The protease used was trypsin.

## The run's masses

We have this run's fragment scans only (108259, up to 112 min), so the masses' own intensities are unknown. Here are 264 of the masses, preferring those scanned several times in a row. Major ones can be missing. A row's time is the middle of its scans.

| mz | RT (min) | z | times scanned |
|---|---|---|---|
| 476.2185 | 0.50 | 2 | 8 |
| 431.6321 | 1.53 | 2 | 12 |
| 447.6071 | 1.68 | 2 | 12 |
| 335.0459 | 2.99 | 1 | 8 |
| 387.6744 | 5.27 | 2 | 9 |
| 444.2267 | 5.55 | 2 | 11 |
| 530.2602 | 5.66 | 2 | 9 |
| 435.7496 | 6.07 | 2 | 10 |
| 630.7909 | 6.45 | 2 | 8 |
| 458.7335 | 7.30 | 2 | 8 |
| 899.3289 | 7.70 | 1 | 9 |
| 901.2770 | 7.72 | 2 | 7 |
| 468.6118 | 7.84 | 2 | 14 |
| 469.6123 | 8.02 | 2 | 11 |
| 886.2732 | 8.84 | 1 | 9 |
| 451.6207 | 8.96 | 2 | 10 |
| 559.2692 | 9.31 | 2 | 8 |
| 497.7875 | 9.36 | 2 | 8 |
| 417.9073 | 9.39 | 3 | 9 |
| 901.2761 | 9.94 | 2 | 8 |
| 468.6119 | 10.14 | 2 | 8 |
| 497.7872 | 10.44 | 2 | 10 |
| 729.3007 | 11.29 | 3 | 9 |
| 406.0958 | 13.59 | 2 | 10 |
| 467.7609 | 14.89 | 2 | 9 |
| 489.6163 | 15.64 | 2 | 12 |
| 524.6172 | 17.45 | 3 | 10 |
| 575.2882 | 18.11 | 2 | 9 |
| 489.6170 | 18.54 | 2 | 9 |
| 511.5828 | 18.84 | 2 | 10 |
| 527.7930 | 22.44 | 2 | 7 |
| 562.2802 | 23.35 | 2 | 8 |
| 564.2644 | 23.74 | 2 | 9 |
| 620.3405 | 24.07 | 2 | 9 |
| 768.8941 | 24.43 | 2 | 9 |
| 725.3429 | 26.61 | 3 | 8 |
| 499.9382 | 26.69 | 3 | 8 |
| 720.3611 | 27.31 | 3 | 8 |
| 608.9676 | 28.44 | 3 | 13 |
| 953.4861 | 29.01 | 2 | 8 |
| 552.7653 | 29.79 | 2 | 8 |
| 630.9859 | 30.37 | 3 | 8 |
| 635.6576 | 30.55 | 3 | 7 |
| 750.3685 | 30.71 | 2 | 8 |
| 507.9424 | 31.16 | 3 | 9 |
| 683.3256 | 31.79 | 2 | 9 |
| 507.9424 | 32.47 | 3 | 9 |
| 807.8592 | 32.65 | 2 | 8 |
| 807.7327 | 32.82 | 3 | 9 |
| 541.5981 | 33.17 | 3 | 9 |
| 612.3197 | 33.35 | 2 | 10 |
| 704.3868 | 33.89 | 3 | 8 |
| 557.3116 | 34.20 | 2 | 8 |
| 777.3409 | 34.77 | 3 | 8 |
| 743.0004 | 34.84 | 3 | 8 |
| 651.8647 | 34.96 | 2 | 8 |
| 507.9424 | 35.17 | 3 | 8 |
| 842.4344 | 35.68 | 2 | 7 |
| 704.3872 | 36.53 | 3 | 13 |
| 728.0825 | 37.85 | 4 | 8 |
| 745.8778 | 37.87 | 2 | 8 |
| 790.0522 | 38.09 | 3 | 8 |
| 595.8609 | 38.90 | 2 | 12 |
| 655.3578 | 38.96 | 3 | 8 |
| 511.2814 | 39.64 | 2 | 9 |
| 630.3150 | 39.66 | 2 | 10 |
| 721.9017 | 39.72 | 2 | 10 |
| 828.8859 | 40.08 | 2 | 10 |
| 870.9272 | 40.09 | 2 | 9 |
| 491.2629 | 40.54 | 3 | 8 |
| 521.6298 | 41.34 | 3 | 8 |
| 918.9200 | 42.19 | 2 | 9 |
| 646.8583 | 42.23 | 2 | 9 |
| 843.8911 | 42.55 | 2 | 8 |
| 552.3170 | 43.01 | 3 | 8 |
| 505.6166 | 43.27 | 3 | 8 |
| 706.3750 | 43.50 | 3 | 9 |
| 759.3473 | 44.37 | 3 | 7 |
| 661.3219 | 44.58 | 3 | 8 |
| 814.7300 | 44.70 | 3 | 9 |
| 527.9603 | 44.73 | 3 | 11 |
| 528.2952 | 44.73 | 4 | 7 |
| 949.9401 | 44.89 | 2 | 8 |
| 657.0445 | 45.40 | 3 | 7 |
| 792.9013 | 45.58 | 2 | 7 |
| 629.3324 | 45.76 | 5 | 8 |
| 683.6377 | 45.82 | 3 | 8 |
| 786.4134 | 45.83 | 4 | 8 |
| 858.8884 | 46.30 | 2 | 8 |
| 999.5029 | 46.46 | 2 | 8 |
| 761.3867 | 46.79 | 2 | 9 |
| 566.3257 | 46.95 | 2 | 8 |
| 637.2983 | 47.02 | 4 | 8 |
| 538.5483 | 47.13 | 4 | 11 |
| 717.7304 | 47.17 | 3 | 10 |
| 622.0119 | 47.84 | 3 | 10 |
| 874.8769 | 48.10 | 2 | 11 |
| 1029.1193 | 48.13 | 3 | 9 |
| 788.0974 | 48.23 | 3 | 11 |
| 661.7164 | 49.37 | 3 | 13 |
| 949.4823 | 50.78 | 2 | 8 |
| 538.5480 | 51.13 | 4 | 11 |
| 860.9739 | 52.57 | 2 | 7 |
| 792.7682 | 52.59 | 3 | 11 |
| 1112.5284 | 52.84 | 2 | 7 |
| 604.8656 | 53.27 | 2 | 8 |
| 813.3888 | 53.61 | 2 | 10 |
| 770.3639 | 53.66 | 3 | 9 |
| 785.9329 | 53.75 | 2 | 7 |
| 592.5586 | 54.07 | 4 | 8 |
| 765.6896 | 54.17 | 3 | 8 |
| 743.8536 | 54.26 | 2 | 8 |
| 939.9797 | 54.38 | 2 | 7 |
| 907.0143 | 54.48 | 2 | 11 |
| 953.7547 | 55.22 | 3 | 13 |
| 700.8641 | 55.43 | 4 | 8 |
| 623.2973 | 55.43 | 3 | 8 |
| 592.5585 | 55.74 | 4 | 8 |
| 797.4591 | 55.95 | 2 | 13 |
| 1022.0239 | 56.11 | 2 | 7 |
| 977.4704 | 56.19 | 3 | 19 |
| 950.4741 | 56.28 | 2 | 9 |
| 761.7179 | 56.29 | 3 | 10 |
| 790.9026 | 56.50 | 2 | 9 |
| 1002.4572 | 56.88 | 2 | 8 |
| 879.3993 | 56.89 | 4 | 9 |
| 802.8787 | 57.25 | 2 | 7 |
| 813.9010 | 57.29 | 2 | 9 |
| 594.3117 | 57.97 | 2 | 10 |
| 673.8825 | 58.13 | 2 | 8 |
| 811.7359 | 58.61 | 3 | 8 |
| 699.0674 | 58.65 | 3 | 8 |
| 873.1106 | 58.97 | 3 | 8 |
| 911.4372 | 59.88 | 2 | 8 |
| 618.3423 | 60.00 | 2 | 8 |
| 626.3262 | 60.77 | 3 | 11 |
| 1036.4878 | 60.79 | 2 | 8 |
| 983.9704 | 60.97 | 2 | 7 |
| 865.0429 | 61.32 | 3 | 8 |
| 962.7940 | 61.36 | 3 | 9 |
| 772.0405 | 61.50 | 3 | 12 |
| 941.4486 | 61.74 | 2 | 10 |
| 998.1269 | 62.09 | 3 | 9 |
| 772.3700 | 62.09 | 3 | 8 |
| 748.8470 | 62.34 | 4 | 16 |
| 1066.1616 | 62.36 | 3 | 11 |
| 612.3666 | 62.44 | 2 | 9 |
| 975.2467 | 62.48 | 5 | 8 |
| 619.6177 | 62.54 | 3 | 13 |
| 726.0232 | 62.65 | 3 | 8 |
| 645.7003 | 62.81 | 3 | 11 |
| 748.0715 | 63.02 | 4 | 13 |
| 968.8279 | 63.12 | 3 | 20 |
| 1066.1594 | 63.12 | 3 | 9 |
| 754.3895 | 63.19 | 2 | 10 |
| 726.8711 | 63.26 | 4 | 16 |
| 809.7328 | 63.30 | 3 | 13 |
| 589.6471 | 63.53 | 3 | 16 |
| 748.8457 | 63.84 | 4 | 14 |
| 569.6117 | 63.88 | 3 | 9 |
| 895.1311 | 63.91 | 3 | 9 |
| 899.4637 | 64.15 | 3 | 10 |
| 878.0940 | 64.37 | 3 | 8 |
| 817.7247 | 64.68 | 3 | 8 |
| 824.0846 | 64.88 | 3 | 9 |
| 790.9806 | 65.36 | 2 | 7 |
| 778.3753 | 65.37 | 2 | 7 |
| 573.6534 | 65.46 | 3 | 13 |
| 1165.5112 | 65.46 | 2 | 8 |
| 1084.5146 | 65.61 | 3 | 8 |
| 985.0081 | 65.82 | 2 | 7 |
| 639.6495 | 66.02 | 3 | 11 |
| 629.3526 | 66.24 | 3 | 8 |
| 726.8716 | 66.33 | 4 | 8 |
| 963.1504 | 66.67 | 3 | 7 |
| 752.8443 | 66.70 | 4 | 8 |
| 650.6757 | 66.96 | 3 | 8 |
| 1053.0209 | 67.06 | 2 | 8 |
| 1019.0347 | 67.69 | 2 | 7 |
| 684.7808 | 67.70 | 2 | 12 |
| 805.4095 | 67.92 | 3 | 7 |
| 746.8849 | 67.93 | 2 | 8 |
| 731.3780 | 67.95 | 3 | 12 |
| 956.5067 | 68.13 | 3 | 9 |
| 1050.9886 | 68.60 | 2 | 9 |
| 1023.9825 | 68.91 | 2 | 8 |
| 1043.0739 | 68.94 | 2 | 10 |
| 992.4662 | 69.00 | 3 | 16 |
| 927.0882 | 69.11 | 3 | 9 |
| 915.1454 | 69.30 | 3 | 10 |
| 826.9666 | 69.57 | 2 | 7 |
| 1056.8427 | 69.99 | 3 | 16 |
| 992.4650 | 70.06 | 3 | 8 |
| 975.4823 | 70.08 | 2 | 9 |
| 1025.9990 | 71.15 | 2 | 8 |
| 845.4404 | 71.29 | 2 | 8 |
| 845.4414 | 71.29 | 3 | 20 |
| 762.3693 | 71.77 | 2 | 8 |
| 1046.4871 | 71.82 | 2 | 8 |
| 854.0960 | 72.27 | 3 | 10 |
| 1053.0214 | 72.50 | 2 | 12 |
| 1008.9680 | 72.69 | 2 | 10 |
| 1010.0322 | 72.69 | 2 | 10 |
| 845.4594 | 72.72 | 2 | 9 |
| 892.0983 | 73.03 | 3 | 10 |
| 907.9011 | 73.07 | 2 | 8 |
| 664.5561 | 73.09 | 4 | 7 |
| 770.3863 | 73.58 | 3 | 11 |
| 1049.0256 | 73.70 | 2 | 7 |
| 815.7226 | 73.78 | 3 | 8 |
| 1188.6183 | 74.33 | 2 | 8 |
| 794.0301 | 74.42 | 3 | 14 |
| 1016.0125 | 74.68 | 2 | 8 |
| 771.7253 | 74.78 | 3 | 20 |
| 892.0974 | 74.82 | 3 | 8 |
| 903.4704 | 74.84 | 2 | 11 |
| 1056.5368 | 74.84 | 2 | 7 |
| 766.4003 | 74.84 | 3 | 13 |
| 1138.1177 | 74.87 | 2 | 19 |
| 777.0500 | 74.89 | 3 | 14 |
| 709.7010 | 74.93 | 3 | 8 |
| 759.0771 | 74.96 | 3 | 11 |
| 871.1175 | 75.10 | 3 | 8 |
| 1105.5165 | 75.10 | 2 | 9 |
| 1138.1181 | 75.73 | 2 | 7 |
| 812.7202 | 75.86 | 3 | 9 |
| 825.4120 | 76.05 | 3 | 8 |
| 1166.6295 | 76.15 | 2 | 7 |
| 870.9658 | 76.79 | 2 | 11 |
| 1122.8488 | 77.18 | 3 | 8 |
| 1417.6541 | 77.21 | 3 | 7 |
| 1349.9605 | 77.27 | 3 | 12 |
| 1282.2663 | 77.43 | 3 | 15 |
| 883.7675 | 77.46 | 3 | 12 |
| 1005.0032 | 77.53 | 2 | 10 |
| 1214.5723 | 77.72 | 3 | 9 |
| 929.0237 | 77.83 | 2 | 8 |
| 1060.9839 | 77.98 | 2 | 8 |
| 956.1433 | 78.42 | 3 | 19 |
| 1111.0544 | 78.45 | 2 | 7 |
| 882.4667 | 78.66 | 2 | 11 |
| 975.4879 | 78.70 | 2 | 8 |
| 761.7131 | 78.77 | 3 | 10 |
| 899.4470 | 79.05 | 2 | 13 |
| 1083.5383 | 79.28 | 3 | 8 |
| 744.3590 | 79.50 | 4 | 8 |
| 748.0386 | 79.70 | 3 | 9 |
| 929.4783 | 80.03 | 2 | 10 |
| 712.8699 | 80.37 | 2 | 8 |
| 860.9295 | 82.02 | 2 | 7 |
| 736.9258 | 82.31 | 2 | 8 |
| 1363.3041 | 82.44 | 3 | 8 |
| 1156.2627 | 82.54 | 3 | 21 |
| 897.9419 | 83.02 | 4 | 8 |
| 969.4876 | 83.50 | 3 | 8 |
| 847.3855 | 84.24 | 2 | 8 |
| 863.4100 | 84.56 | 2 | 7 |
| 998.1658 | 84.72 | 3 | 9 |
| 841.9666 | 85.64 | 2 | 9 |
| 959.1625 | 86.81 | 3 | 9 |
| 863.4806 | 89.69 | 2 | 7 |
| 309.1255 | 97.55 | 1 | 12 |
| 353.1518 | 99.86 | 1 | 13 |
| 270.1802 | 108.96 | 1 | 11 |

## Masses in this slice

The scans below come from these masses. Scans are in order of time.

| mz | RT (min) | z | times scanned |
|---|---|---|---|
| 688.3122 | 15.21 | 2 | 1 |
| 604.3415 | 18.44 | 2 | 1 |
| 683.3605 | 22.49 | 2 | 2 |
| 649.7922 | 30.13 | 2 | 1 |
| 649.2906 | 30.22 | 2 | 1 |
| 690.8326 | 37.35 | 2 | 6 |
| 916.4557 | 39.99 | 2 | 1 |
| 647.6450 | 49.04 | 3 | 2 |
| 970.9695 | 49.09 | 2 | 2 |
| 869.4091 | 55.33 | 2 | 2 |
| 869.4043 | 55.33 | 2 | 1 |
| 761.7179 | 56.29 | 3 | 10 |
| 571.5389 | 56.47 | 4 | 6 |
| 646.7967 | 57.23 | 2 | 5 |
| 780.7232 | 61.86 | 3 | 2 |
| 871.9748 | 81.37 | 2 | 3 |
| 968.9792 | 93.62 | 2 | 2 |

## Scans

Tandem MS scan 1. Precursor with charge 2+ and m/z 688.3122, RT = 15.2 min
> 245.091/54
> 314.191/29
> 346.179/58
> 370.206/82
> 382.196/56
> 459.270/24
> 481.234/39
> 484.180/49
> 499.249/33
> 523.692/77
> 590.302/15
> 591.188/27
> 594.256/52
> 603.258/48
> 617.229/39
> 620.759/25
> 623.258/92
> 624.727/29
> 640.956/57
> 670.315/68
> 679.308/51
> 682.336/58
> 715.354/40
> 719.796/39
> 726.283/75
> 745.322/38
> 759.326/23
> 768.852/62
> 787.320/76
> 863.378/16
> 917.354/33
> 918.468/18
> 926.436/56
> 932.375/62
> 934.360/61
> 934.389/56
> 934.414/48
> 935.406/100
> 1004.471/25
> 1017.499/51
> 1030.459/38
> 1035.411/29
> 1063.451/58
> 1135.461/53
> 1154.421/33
Suggested sequence: VAAAEGDGDMINGR (almost certain, 99%)
Matched peaks:
m/z 346.179: y3
m/z 459.270: y4
m/z 590.302: y5
m/z 934.414: y9
m/z 1063.451: y10
m/z 603.258: y12(2+)
m/z 499.249: b6
m/z 917.354: b10
m/z 1030.459: b11
m/z 745.322: y7-NH3
m/z 594.256: y12-H2O(2+)
m/z 481.234: b6-H2O
m/z 679.308: prec-H2O(2+)

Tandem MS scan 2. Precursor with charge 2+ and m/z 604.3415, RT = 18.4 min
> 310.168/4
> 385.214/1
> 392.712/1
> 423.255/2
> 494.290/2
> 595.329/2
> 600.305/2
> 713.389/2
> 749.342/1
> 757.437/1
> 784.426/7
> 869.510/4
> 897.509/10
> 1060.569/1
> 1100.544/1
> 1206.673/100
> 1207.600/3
Suggested sequence: LRDNTIALYK picked at isotope +1 (almost certain, 99%)
Matched peaks:
m/z 310.168: y2
m/z 423.255: y3
m/z 494.290: y4
m/z 385.214: b3
m/z 600.305: b5
m/z 713.389: b6
m/z 784.426: b7
m/z 392.712: b7(2+)
m/z 897.509: b8
m/z 1060.569: b9
m/z 869.510: a8
m/z 595.329: prec-NH3(2+)
m/z 1206.673: prec

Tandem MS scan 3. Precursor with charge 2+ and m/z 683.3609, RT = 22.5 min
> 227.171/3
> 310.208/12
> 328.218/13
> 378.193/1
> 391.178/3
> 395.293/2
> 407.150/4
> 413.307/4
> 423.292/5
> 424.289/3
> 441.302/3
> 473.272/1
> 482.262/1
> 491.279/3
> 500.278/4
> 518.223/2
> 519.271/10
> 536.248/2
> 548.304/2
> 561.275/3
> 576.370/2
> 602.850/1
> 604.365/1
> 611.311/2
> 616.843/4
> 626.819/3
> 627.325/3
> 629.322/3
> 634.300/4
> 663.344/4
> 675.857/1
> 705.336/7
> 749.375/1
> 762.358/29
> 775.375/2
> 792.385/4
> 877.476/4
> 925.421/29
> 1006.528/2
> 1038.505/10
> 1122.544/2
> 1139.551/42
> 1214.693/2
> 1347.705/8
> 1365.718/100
Suggested sequence: LITLYGADKKED (almost certain, 99%)
Matched peaks:
m/z 391.178: y3
m/z 519.271: y4
m/z 634.300: y5
m/z 705.336: y6
m/z 762.358: y7
m/z 925.421: y8
m/z 1038.505: y9
m/z 1139.551: y10
m/z 626.819: y11(2+)
m/z 227.171: b2
m/z 328.218: b3
m/z 441.302: b4
m/z 604.365: b5
m/z 616.843: b11(2+)
m/z 561.275: y10-H2O(2+)
m/z 310.208: b3-H2O
m/z 423.292: b4-H2O
m/z 413.307: a4
m/z 576.370: a5
m/z 1365.718: prec
m/z 407.150: internal YGAD
m/z 491.279: internal ITLY
m/z 627.325: y11(2+)+i

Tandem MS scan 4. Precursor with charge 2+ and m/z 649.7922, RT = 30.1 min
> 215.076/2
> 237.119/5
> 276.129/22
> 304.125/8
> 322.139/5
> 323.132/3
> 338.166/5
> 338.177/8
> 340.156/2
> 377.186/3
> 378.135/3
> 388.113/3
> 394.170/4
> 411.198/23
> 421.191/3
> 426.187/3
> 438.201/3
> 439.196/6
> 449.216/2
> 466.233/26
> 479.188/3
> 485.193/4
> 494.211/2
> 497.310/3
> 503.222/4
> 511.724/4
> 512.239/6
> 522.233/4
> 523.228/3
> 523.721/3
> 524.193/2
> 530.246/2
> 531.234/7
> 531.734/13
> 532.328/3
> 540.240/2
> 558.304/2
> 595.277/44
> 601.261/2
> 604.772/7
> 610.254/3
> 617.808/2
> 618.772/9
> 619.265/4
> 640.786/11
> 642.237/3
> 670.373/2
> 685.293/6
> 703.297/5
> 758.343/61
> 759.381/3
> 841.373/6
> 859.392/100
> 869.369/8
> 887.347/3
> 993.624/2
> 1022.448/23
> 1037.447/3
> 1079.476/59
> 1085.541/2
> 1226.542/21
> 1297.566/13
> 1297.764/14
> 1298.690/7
Suggested sequence: AFGYTYEQYR picked at isotope +1 (almost certain, 99%)
Matched peaks:
m/z 338.177: y2
m/z 466.233: y3
m/z 595.277: y4
m/z 758.343: y5
m/z 859.392: y6
m/z 1022.448: y7
m/z 511.724: y7(2+)
m/z 1079.476: y8
m/z 1226.542: y9
m/z 276.129: b3
m/z 439.196: b4
m/z 540.240: b5
m/z 703.297: b6
m/z 449.216: y3-NH3
m/z 841.373: y6-H2O
m/z 503.222: y7-NH3(2+)
m/z 531.234: y8-H2O(2+)
m/z 531.734: y8-NH3(2+)
m/z 604.772: y9-H2O(2+)
m/z 421.191: b4-H2O
m/z 522.233: b5-H2O
m/z 685.293: b6-H2O
m/z 411.198: a4
m/z 640.786: prec-NH3(2+)
m/z 1297.566: prec
m/z 304.125: internal GYT-H2O
m/z 322.139: internal GYT

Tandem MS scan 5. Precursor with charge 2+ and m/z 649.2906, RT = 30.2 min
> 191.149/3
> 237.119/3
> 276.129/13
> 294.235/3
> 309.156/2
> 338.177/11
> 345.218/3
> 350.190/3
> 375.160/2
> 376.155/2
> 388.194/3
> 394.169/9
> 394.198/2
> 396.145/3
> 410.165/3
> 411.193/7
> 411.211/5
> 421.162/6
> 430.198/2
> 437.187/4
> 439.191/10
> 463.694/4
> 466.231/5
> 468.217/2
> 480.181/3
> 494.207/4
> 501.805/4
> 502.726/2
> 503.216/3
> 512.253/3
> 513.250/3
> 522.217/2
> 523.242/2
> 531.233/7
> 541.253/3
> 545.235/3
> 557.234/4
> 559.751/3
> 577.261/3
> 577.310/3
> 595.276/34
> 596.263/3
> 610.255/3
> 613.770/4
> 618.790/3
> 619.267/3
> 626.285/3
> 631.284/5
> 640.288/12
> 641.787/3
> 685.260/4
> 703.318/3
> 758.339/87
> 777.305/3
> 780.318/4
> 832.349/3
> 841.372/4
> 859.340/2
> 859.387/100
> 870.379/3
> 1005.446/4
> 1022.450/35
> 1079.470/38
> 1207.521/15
Suggested sequence: AFGYTYEQYR (almost certain, 99%)
Matched peaks:
m/z 338.177: y2
m/z 466.231: y3
m/z 595.276: y4
m/z 758.339: y5
m/z 859.387: y6
m/z 430.198: y6(2+)
m/z 1022.450: y7
m/z 1079.470: y8
m/z 613.770: y9(2+)
m/z 276.129: b3
m/z 439.191: b4
m/z 832.349: b7
m/z 577.261: y4-H2O
m/z 841.372: y6-H2O
m/z 502.726: y7-H2O(2+)
m/z 503.216: y7-NH3(2+)
m/z 531.233: y8-H2O(2+)
m/z 640.288: prec-H2O(2+)
m/z 522.217: internal TYEQ

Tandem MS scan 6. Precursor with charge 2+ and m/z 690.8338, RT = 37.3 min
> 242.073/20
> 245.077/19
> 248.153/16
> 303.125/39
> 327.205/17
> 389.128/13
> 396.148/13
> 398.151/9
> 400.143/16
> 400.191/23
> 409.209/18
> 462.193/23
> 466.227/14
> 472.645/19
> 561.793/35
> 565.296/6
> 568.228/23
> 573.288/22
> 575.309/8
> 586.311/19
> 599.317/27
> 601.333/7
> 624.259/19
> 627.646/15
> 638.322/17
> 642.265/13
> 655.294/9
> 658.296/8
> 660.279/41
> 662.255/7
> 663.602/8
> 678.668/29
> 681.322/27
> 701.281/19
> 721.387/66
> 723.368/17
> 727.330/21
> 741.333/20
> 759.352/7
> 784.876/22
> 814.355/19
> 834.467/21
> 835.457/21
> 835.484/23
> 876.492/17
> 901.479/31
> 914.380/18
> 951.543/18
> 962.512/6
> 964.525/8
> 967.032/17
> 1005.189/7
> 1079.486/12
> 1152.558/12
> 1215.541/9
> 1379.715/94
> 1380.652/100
Suggested sequence: ASGSDEIVGVGFDK (almost certain, 99%)
Matched peaks:
m/z 409.209: y3
m/z 466.227: y4
m/z 565.296: y5
m/z 721.387: y7
m/z 834.467: y8
m/z 303.125: b4
m/z 660.279: b7
m/z 759.352: b8
m/z 400.143: b5-H2O
m/z 642.265: b7-H2O
m/z 741.333: b8-H2O
m/z 1380.652: prec
m/z 389.128: internal GSDE

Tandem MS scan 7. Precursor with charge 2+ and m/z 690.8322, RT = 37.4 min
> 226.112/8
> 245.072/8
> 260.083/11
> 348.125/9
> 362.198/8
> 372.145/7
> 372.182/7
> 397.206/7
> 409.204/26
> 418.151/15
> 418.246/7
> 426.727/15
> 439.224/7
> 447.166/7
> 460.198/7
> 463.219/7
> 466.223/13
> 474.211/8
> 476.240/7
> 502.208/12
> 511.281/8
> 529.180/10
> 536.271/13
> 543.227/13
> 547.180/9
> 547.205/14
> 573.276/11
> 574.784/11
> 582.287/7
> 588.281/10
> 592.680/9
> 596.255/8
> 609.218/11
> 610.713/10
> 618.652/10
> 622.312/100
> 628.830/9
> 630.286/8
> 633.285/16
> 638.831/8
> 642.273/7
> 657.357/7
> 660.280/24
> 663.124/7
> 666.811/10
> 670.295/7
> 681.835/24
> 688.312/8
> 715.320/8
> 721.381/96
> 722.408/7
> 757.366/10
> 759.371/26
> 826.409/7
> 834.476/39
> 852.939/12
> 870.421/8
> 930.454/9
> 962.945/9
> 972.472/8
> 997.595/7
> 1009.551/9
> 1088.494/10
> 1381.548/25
Same precursor as scan 6 and at about the same time. The peaks in common include that scan's b7, y3, y4, y7 and y8.
Suggested sequence: ASGSDEIVGVGFDK (highly likely, 90%)
Matched peaks:
m/z 409.204: y3
m/z 466.223: y4
m/z 622.312: y6
m/z 721.381: y7
m/z 834.476: y8
m/z 418.151: b5
m/z 547.205: b6
m/z 660.280: b7
m/z 972.472: b11
m/z 574.784: y11-NH3(2+)
m/z 529.180: b6-H2O
m/z 642.273: b7-H2O
m/z 681.835: prec-H2O(2+)
m/z 260.083: internal GSD

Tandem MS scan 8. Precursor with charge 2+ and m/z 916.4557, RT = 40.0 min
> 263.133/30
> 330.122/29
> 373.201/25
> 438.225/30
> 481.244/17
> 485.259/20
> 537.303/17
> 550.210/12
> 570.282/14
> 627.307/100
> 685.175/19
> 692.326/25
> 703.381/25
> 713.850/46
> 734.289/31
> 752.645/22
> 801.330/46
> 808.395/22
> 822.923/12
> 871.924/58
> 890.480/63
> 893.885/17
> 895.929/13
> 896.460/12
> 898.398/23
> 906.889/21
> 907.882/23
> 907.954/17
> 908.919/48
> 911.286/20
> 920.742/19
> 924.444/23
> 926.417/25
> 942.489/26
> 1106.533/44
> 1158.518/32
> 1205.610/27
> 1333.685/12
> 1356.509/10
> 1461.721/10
Suggested sequence: DGVVQQVDTPQNLYQK (highly likely, 90%)
Matched peaks:
m/z 890.480: y7
m/z 1106.533: y9
m/z 1205.610: y10
m/z 1333.685: y11
m/z 1461.721: y12
m/z 627.307: b6
m/z 481.244: b5-H2O
m/z 924.444: b9-H2O
m/z 907.954: prec-NH3(2+)

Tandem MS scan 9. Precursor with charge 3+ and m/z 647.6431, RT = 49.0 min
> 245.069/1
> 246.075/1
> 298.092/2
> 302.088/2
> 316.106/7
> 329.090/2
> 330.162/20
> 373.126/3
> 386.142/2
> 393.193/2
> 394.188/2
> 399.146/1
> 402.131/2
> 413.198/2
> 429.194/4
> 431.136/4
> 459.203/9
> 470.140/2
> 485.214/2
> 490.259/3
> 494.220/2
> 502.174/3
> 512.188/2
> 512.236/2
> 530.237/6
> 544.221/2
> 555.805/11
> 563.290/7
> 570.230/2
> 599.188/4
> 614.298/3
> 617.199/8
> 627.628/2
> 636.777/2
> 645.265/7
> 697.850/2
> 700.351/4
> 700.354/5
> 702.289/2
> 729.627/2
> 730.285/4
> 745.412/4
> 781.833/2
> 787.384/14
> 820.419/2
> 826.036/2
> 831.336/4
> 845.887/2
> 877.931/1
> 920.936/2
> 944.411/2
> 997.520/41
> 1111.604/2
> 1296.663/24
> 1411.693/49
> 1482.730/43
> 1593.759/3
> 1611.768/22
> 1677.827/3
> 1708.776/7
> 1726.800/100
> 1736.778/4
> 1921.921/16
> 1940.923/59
Suggested sequence: TLDEADGEIPLSHGIMSR (almost certain, 99%)
Matched peaks:
m/z 393.193: y3
m/z 563.290: y5
m/z 700.354: y6
m/z 787.384: y7
m/z 394.188: y7(2+)
m/z 997.520: y9
m/z 555.805: y10(2+)
m/z 1296.663: y12
m/z 1411.693: y13
m/z 1482.730: y14
m/z 1611.768: y15
m/z 1726.800: y16
m/z 330.162: b3
m/z 459.203: b4
m/z 530.237: b5
m/z 645.265: b6
m/z 702.289: b7
m/z 831.336: b8
m/z 944.411: b9
m/z 490.259: y9-H2O(2+)
m/z 1593.759: y15-H2O
m/z 1708.776: y16-H2O
m/z 512.236: b5-H2O
m/z 1940.923: prec
m/z 429.194: internal LDEA
m/z 431.136: internal DEAD

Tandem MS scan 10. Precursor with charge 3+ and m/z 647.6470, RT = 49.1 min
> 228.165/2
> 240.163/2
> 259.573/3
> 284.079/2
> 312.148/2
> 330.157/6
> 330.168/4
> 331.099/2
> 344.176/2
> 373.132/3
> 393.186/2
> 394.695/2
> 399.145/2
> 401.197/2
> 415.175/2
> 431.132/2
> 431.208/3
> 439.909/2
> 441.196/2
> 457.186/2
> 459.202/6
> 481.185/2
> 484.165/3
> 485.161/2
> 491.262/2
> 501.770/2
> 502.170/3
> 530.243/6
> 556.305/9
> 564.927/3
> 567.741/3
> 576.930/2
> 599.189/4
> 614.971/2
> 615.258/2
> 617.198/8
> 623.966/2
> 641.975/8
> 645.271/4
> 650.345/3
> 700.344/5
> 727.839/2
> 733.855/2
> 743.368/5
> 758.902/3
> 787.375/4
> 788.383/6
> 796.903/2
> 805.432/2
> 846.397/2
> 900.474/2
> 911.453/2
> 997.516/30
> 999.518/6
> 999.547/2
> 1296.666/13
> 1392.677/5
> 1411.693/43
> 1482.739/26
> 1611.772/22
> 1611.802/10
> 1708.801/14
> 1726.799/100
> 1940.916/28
Same precursor as scan 9 and at about the same time. Shared peaks include that scan's y6, y7, y9, y12, y13, y14, y15 and y16.
Suggested sequence: TLDEADGEIPLSHGIMSR (almost certain, 99%)
Matched peaks:
m/z 393.186: y3
m/z 700.344: y6
m/z 787.375: y7
m/z 900.474: y8
m/z 997.516: y9
m/z 1296.666: y12
m/z 1411.693: y13
m/z 1482.739: y14
m/z 1611.772: y15
m/z 1726.799: y16
m/z 330.168: b3
m/z 459.202: b4
m/z 530.243: b5
m/z 645.271: b6
m/z 1708.801: y16-H2O
m/z 911.453: y17-H2O(2+)
m/z 441.196: b4-H2O
m/z 431.208: a4
m/z 641.975: prec-NH3(3+)
m/z 373.132: internal EADG

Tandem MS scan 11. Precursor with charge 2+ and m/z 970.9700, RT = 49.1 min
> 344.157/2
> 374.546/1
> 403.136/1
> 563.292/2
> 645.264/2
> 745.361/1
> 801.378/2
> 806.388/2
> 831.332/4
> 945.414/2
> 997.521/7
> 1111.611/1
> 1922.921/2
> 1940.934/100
Same neutral mass as scan 9, at another charge and at about the same time. The peaks in common include that scan's b6, b8, y5 and y9.
Suggested sequence: TLDEADGEIPLSHGIMSR (highly likely, 90%)
Matched peaks:
m/z 563.292: y5
m/z 997.521: y9
m/z 806.388: y15(2+)
m/z 645.264: b6
m/z 831.332: b8
m/z 1940.934: prec

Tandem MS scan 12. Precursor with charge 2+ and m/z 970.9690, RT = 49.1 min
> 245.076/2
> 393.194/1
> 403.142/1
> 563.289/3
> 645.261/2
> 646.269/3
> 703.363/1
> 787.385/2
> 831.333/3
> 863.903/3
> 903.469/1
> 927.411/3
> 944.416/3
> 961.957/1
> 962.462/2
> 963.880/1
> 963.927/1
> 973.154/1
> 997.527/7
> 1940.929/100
The same precursor as scan 11 and at about the same time. The peaks in common include scan 11's b6, b8, y5 and y9.
Suggested sequence: TLDEADGEIPLSHGIMSR (highly likely, 90%)
Matched peaks:
m/z 393.194: y3
m/z 563.289: y5
m/z 787.385: y7
m/z 997.527: y9
m/z 863.903: y16(2+)
m/z 645.261: b6
m/z 831.333: b8
m/z 944.416: b9
m/z 961.957: prec-H2O(2+)
m/z 962.462: prec-NH3(2+)
m/z 1940.929: prec

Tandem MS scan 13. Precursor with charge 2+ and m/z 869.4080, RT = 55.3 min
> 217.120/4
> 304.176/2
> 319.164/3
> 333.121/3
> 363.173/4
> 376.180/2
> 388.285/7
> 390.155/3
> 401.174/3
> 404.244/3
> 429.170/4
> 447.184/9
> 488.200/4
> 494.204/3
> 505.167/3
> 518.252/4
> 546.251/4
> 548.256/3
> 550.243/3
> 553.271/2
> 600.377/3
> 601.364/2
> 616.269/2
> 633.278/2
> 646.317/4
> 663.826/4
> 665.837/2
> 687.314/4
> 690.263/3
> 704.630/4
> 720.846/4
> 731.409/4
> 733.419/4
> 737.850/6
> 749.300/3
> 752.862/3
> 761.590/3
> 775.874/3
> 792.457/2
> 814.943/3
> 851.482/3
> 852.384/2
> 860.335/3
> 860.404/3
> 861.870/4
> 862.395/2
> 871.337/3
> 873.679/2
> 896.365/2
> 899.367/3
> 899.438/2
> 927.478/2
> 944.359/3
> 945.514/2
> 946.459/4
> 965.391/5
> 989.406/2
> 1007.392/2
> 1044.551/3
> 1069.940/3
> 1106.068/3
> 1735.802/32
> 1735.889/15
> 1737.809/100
Suggested sequence: [-17.0265]-QTSFVSC[+57.0215]DVMPDIKK (highly likely, 90%)
Matched peaks:
m/z 388.285: y3
m/z 600.377: y5
m/z 731.409: y6
m/z 945.514: y8
m/z 553.271: y9(2+)
m/z 646.317: y11(2+)
m/z 447.184: b4
m/z 546.251: b5
m/z 633.278: b6
m/z 1007.392: b9
m/z 927.478: y8-H2O
m/z 429.170: b4-H2O
m/z 616.269: b6-NH3
m/z 989.406: b9-H2O
m/z 860.404: prec-H2O(2+)
m/z 1737.809: prec

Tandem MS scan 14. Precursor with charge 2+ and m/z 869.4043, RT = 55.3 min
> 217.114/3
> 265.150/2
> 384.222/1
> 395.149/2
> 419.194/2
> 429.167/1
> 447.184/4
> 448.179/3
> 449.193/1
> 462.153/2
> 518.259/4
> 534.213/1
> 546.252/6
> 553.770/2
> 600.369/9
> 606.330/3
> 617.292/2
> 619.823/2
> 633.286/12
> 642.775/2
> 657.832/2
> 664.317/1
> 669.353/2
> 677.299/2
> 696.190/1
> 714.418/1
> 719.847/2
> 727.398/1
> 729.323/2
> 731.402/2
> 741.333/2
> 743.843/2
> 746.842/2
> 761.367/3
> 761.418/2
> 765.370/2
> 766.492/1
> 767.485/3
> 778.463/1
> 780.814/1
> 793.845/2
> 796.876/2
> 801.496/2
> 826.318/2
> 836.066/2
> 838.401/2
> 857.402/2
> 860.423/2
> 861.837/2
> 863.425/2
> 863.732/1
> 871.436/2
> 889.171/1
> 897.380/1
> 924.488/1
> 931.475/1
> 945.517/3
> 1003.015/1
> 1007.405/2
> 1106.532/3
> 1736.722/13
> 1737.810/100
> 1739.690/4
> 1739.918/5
The same precursor as scan 13 and at about the same time. Shared peaks include scan 13's b4, b5, b6, b9, y5, y6 and y8.
Suggested sequence: [-17.0265]-QTSFVSC[+57.0215]DVMPDIKK (almost certain, 99%)
Matched peaks:
m/z 600.369: y5
m/z 731.402: y6
m/z 945.517: y8
m/z 719.847: y12(2+)
m/z 447.184: b4
m/z 546.252: b5
m/z 633.286: b6
m/z 1007.405: b9
m/z 429.167: b4-H2O
m/z 518.259: a5
m/z 860.423: prec-H2O(2+)
m/z 1737.810: prec

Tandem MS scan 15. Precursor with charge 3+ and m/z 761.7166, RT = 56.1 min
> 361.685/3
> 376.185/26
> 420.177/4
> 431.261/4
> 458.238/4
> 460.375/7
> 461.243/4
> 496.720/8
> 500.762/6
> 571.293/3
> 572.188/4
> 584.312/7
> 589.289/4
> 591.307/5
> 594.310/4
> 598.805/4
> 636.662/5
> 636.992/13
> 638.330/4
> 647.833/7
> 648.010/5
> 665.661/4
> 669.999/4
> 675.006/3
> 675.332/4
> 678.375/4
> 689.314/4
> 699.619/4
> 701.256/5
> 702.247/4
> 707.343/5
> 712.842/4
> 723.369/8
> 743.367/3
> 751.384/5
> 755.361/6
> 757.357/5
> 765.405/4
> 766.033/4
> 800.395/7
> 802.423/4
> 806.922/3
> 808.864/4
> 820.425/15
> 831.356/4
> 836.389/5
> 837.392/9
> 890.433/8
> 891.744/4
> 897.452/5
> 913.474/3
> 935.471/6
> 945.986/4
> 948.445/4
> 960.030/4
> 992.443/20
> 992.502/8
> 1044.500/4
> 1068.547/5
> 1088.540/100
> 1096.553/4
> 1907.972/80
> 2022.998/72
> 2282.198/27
Suggested sequence: FLDPPLHEFVPTEEEDIKK (highly likely, 90%)
Matched peaks:
m/z 890.433: y7
m/z 1088.540: y9
m/z 594.310: y10(2+)
m/z 1907.972: y16
m/z 636.662: y16(3+)
m/z 2022.998: y17
m/z 675.006: y17(3+)
m/z 1068.547: y18(2+)
m/z 376.185: b3
m/z 820.425: b7
m/z 1096.553: b9
m/z 948.445: b16(2+)
m/z 723.369: y12-H2O(2+)
m/z 897.452: y15-NH3(2+)
m/z 945.986: y16-NH3(2+)
m/z 802.423: b7-H2O
m/z 701.256: internal PTEEED

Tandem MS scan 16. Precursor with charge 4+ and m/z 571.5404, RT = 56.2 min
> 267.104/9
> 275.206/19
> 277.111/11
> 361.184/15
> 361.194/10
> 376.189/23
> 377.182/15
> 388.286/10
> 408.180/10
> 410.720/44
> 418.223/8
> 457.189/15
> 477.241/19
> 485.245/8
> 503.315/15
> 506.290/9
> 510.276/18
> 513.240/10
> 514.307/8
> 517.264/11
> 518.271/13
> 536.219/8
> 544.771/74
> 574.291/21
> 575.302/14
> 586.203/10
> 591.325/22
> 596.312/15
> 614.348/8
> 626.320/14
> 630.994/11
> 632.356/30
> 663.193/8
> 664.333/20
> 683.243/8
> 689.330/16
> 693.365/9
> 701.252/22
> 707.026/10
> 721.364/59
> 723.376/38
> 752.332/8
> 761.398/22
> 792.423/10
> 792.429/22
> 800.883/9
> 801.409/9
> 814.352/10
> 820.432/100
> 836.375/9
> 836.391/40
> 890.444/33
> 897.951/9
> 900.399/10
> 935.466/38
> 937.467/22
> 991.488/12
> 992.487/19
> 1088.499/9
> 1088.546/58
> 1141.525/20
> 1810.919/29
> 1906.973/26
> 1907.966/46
The same neutral mass as scan 15, at another charge and at about the same time. The peaks in common include scan 15's b3, b7, y7, y9 and y16.
Suggested sequence: FLDPPLHEFVPTEEEDIKK (almost certain, 99%)
Matched peaks:
m/z 275.206: y2
m/z 388.286: y3
m/z 503.315: y4
m/z 632.356: y5
m/z 761.398: y6
m/z 890.444: y7
m/z 991.488: y8
m/z 1088.546: y9
m/z 544.771: y9(2+)
m/z 800.883: y13(2+)
m/z 1810.919: y15
m/z 1907.966: y16
m/z 376.189: b3
m/z 820.432: b7
m/z 410.720: b7(2+)
m/z 614.348: y5-H2O
m/z 457.189: internal PTEE
m/z 477.241: internal PLHE
m/z 513.240: internal HEFV
m/z 721.364: internal PPLHEF
m/z 723.376: internal PLHEFV

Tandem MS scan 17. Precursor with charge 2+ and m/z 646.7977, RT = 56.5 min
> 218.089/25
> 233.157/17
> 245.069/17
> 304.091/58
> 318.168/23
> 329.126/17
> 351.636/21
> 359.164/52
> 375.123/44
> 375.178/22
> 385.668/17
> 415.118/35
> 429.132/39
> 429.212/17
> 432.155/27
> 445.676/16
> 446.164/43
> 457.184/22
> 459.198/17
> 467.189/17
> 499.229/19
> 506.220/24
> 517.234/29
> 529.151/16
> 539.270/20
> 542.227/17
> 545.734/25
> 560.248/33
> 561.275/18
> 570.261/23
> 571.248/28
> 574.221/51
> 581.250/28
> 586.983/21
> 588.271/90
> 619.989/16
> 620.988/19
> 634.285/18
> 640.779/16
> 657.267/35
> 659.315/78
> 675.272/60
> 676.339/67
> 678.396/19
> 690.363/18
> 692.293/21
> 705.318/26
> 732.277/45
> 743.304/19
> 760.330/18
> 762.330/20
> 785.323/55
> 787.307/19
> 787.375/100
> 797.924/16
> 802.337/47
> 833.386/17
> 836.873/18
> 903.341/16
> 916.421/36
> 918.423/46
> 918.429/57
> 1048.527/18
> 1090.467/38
Suggested sequence: NMITGAAQMDGAI (almost certain, 99%)
Matched peaks:
m/z 506.220: y5
m/z 634.285: y6
m/z 705.318: y7
m/z 833.386: y9
m/z 517.234: b5
m/z 588.271: b6
m/z 659.315: b7
m/z 787.375: b8
m/z 918.423: b9
m/z 1090.467: b11
m/z 916.421: y10-H2O
m/z 499.229: b5-H2O
m/z 570.261: b6-H2O
m/z 571.248: b6-NH3
m/z 432.155: internal QMDG

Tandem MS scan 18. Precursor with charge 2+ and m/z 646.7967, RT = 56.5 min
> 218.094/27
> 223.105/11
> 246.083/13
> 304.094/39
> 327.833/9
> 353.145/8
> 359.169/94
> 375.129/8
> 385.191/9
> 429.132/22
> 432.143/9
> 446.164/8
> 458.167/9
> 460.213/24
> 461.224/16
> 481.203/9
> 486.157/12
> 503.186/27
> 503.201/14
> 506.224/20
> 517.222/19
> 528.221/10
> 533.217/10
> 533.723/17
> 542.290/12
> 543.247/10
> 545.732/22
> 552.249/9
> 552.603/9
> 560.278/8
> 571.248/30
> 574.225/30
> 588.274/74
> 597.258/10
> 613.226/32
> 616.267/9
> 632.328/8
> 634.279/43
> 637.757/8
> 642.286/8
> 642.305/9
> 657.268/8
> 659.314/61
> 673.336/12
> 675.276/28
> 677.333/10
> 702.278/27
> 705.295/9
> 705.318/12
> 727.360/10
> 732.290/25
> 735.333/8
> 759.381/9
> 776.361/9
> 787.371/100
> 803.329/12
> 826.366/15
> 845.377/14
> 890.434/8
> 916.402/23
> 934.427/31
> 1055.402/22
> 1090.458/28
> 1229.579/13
The same precursor as scan 17 and at about the same time. The peaks in common include that scan's b6, b7, b8, b11, y5, y6 and y7.
Suggested sequence: NMITGAAQMDGAI (almost certain, 99%)
Matched peaks:
m/z 506.224: y5
m/z 634.279: y6
m/z 705.318: y7
m/z 776.361: y8
m/z 934.427: y10
m/z 359.169: b3
m/z 460.213: b4
m/z 588.274: b6
m/z 659.314: b7
m/z 787.371: b8
m/z 1090.458: b11
m/z 616.267: y6-H2O
m/z 916.402: y10-H2O
m/z 571.248: b6-NH3
m/z 642.286: b7-NH3
m/z 218.094: a2
m/z 560.278: a6
m/z 304.094: internal MDG
m/z 375.129: internal QMD
m/z 446.164: internal AQMD

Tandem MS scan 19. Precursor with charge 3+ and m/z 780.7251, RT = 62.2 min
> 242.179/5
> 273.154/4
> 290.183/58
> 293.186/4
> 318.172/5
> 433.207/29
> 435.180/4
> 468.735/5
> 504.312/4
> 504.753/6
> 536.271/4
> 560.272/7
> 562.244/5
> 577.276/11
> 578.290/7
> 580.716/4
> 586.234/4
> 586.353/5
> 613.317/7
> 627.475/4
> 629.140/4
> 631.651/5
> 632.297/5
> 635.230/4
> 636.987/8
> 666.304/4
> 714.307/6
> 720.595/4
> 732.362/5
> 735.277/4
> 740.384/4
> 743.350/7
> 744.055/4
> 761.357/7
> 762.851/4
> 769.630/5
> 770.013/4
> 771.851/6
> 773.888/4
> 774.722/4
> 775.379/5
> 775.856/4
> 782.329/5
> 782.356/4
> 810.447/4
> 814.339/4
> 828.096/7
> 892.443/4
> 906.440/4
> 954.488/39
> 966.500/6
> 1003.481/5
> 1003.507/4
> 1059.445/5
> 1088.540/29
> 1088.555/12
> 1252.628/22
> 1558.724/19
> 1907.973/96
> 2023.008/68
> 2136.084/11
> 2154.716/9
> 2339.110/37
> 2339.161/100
Suggested sequence: [+57.0215]-FLDPPLHEFVPTEEEDIKK (less likely, 35%)
Matched peaks:
m/z 1088.540: y9
m/z 732.362: y12(2+)
m/z 1907.973: y16
m/z 954.488: y16(2+)
m/z 2023.008: y17
m/z 2136.084: y18
m/z 433.207: b3
m/z 740.384: b6
m/z 577.276: b9(2+)
m/z 1252.628: b10
m/z 536.271: y9-NH3(2+)
m/z 1003.481: y17-NH3(2+)
m/z 290.183: a2
m/z 774.722: prec-H2O(3+)
m/z 586.234: internal PTEEE

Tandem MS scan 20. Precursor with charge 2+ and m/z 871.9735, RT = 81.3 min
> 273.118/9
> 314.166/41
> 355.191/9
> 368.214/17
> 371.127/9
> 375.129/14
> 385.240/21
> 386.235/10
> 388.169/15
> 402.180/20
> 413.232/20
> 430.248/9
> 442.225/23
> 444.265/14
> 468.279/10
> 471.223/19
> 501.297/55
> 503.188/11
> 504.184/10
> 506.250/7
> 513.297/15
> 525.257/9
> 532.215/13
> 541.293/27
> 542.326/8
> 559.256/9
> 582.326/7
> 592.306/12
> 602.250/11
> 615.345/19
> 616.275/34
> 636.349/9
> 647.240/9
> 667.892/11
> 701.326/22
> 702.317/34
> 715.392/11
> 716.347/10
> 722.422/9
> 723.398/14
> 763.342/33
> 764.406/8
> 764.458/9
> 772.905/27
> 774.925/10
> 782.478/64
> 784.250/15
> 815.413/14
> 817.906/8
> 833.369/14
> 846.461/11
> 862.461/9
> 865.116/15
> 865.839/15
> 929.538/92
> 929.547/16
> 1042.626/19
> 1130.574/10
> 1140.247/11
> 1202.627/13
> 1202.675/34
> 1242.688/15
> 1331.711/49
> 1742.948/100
Suggested sequence: VVDVQC[+57.0215]IFPALGPLSK (almost certain, 99%)
Matched peaks:
m/z 501.297: y5
m/z 782.478: y8
m/z 929.547: y9
m/z 1042.626: y10
m/z 1202.675: y11
m/z 715.392: y13(2+)
m/z 772.905: y14(2+)
m/z 314.166: b3
m/z 413.232: b4
m/z 541.293: b5
m/z 701.326: b6
m/z 764.458: y8-H2O
m/z 513.297: y10-NH3(2+)
m/z 764.406: y14-NH3(2+)
m/z 385.240: a4
m/z 1742.948: prec
m/z 402.180: internal QC[+57.0215]I
m/z 442.225: internal VDVQ
m/z 503.188: internal DVQC[+57.0215]

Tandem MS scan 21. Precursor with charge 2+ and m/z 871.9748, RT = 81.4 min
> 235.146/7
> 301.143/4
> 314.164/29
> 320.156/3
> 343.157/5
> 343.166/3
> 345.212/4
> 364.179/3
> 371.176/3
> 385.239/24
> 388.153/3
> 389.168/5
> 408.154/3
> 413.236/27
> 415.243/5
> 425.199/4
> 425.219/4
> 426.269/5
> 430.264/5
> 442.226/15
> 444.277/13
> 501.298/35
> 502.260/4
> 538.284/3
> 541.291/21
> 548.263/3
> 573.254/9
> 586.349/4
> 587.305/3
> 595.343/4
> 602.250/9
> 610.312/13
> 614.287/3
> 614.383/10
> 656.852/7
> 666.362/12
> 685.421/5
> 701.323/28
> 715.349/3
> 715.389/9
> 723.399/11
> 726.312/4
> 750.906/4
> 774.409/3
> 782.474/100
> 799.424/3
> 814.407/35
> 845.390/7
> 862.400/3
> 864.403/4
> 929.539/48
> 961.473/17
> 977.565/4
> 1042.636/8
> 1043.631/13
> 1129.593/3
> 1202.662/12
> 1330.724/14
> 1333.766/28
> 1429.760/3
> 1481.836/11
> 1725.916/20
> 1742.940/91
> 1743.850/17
Same precursor as scan 20 and at about the same time. Shared peaks include scan 20's b5, b6, y5, y8, y9, y10, y11 and y13(2+).
Suggested sequence: VVDVQC[+57.0215]IFPALGPLSK (almost certain, 99%)
Matched peaks:
m/z 444.277: y4
m/z 501.298: y5
m/z 614.383: y6
m/z 685.421: y7
m/z 782.474: y8
m/z 929.539: y9
m/z 1042.636: y10
m/z 1202.662: y11
m/z 1330.724: y12
m/z 1429.760: y13
m/z 715.389: y13(2+)
m/z 314.164: b3
m/z 413.236: b4
m/z 541.291: b5
m/z 701.323: b6
m/z 814.407: b7
m/z 961.473: b8
m/z 426.269: y4-H2O
m/z 656.852: y12-H2O(2+)
m/z 385.239: a4
m/z 1742.940: prec
m/z 343.157: internal DVQ
m/z 442.226: internal VDVQ

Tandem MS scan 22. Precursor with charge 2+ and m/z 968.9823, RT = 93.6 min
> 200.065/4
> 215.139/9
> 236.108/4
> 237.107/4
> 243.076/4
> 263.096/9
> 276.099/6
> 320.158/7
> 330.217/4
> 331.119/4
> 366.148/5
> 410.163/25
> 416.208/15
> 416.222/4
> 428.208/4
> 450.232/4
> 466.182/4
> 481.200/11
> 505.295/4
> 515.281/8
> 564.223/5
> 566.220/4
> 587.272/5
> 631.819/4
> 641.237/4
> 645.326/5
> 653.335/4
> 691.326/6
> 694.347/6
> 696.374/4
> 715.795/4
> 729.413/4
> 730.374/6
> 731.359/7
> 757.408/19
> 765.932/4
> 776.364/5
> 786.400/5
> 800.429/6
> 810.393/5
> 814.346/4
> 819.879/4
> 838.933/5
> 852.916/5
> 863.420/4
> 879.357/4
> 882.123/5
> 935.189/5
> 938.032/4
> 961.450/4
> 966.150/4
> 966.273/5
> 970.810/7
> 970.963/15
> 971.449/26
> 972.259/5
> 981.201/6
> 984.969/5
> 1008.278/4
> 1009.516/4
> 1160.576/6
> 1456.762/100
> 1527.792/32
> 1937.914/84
Suggested sequence: DFFAPGFGDIILEVPDGK (highly likely, 90%)
Matched peaks:
m/z 416.208: y4
m/z 515.281: y5
m/z 757.408: y7
m/z 1456.762: y14
m/z 1527.792: y15
m/z 263.096: b2
m/z 410.163: b3
m/z 481.200: b4

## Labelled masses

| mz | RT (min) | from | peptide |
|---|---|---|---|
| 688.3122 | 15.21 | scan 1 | VAAAEGDGDMINGR |
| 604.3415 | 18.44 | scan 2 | LRDNTIALYK picked at isotope +1 |
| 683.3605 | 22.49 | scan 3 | LITLYGADKKED |
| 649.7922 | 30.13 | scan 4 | AFGYTYEQYR picked at isotope +1 |
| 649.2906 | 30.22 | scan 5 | AFGYTYEQYR |
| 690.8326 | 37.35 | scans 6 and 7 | ASGSDEIVGVGFDK |
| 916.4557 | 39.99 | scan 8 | DGVVQQVDTPQNLYQK |
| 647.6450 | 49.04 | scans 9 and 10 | TLDEADGEIPLSHGIMSR |
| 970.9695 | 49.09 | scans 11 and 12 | TLDEADGEIPLSHGIMSR |
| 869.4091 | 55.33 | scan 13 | [-17.0265]-QTSFVSC[+57.0215]DVMPDIKK |
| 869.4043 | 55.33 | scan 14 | [-17.0265]-QTSFVSC[+57.0215]DVMPDIKK |
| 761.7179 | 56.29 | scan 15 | FLDPPLHEFVPTEEEDIKK |
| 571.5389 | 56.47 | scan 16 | FLDPPLHEFVPTEEEDIKK |
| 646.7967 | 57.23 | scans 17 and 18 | NMITGAAQMDGAI |
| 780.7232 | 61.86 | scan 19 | [+57.0215]-FLDPPLHEFVPTEEEDIKK (only a guess) |
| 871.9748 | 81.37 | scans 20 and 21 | VVDVQC[+57.0215]IFPALGPLSK |
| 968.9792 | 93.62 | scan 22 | DFFAPGFGDIILEVPDGK |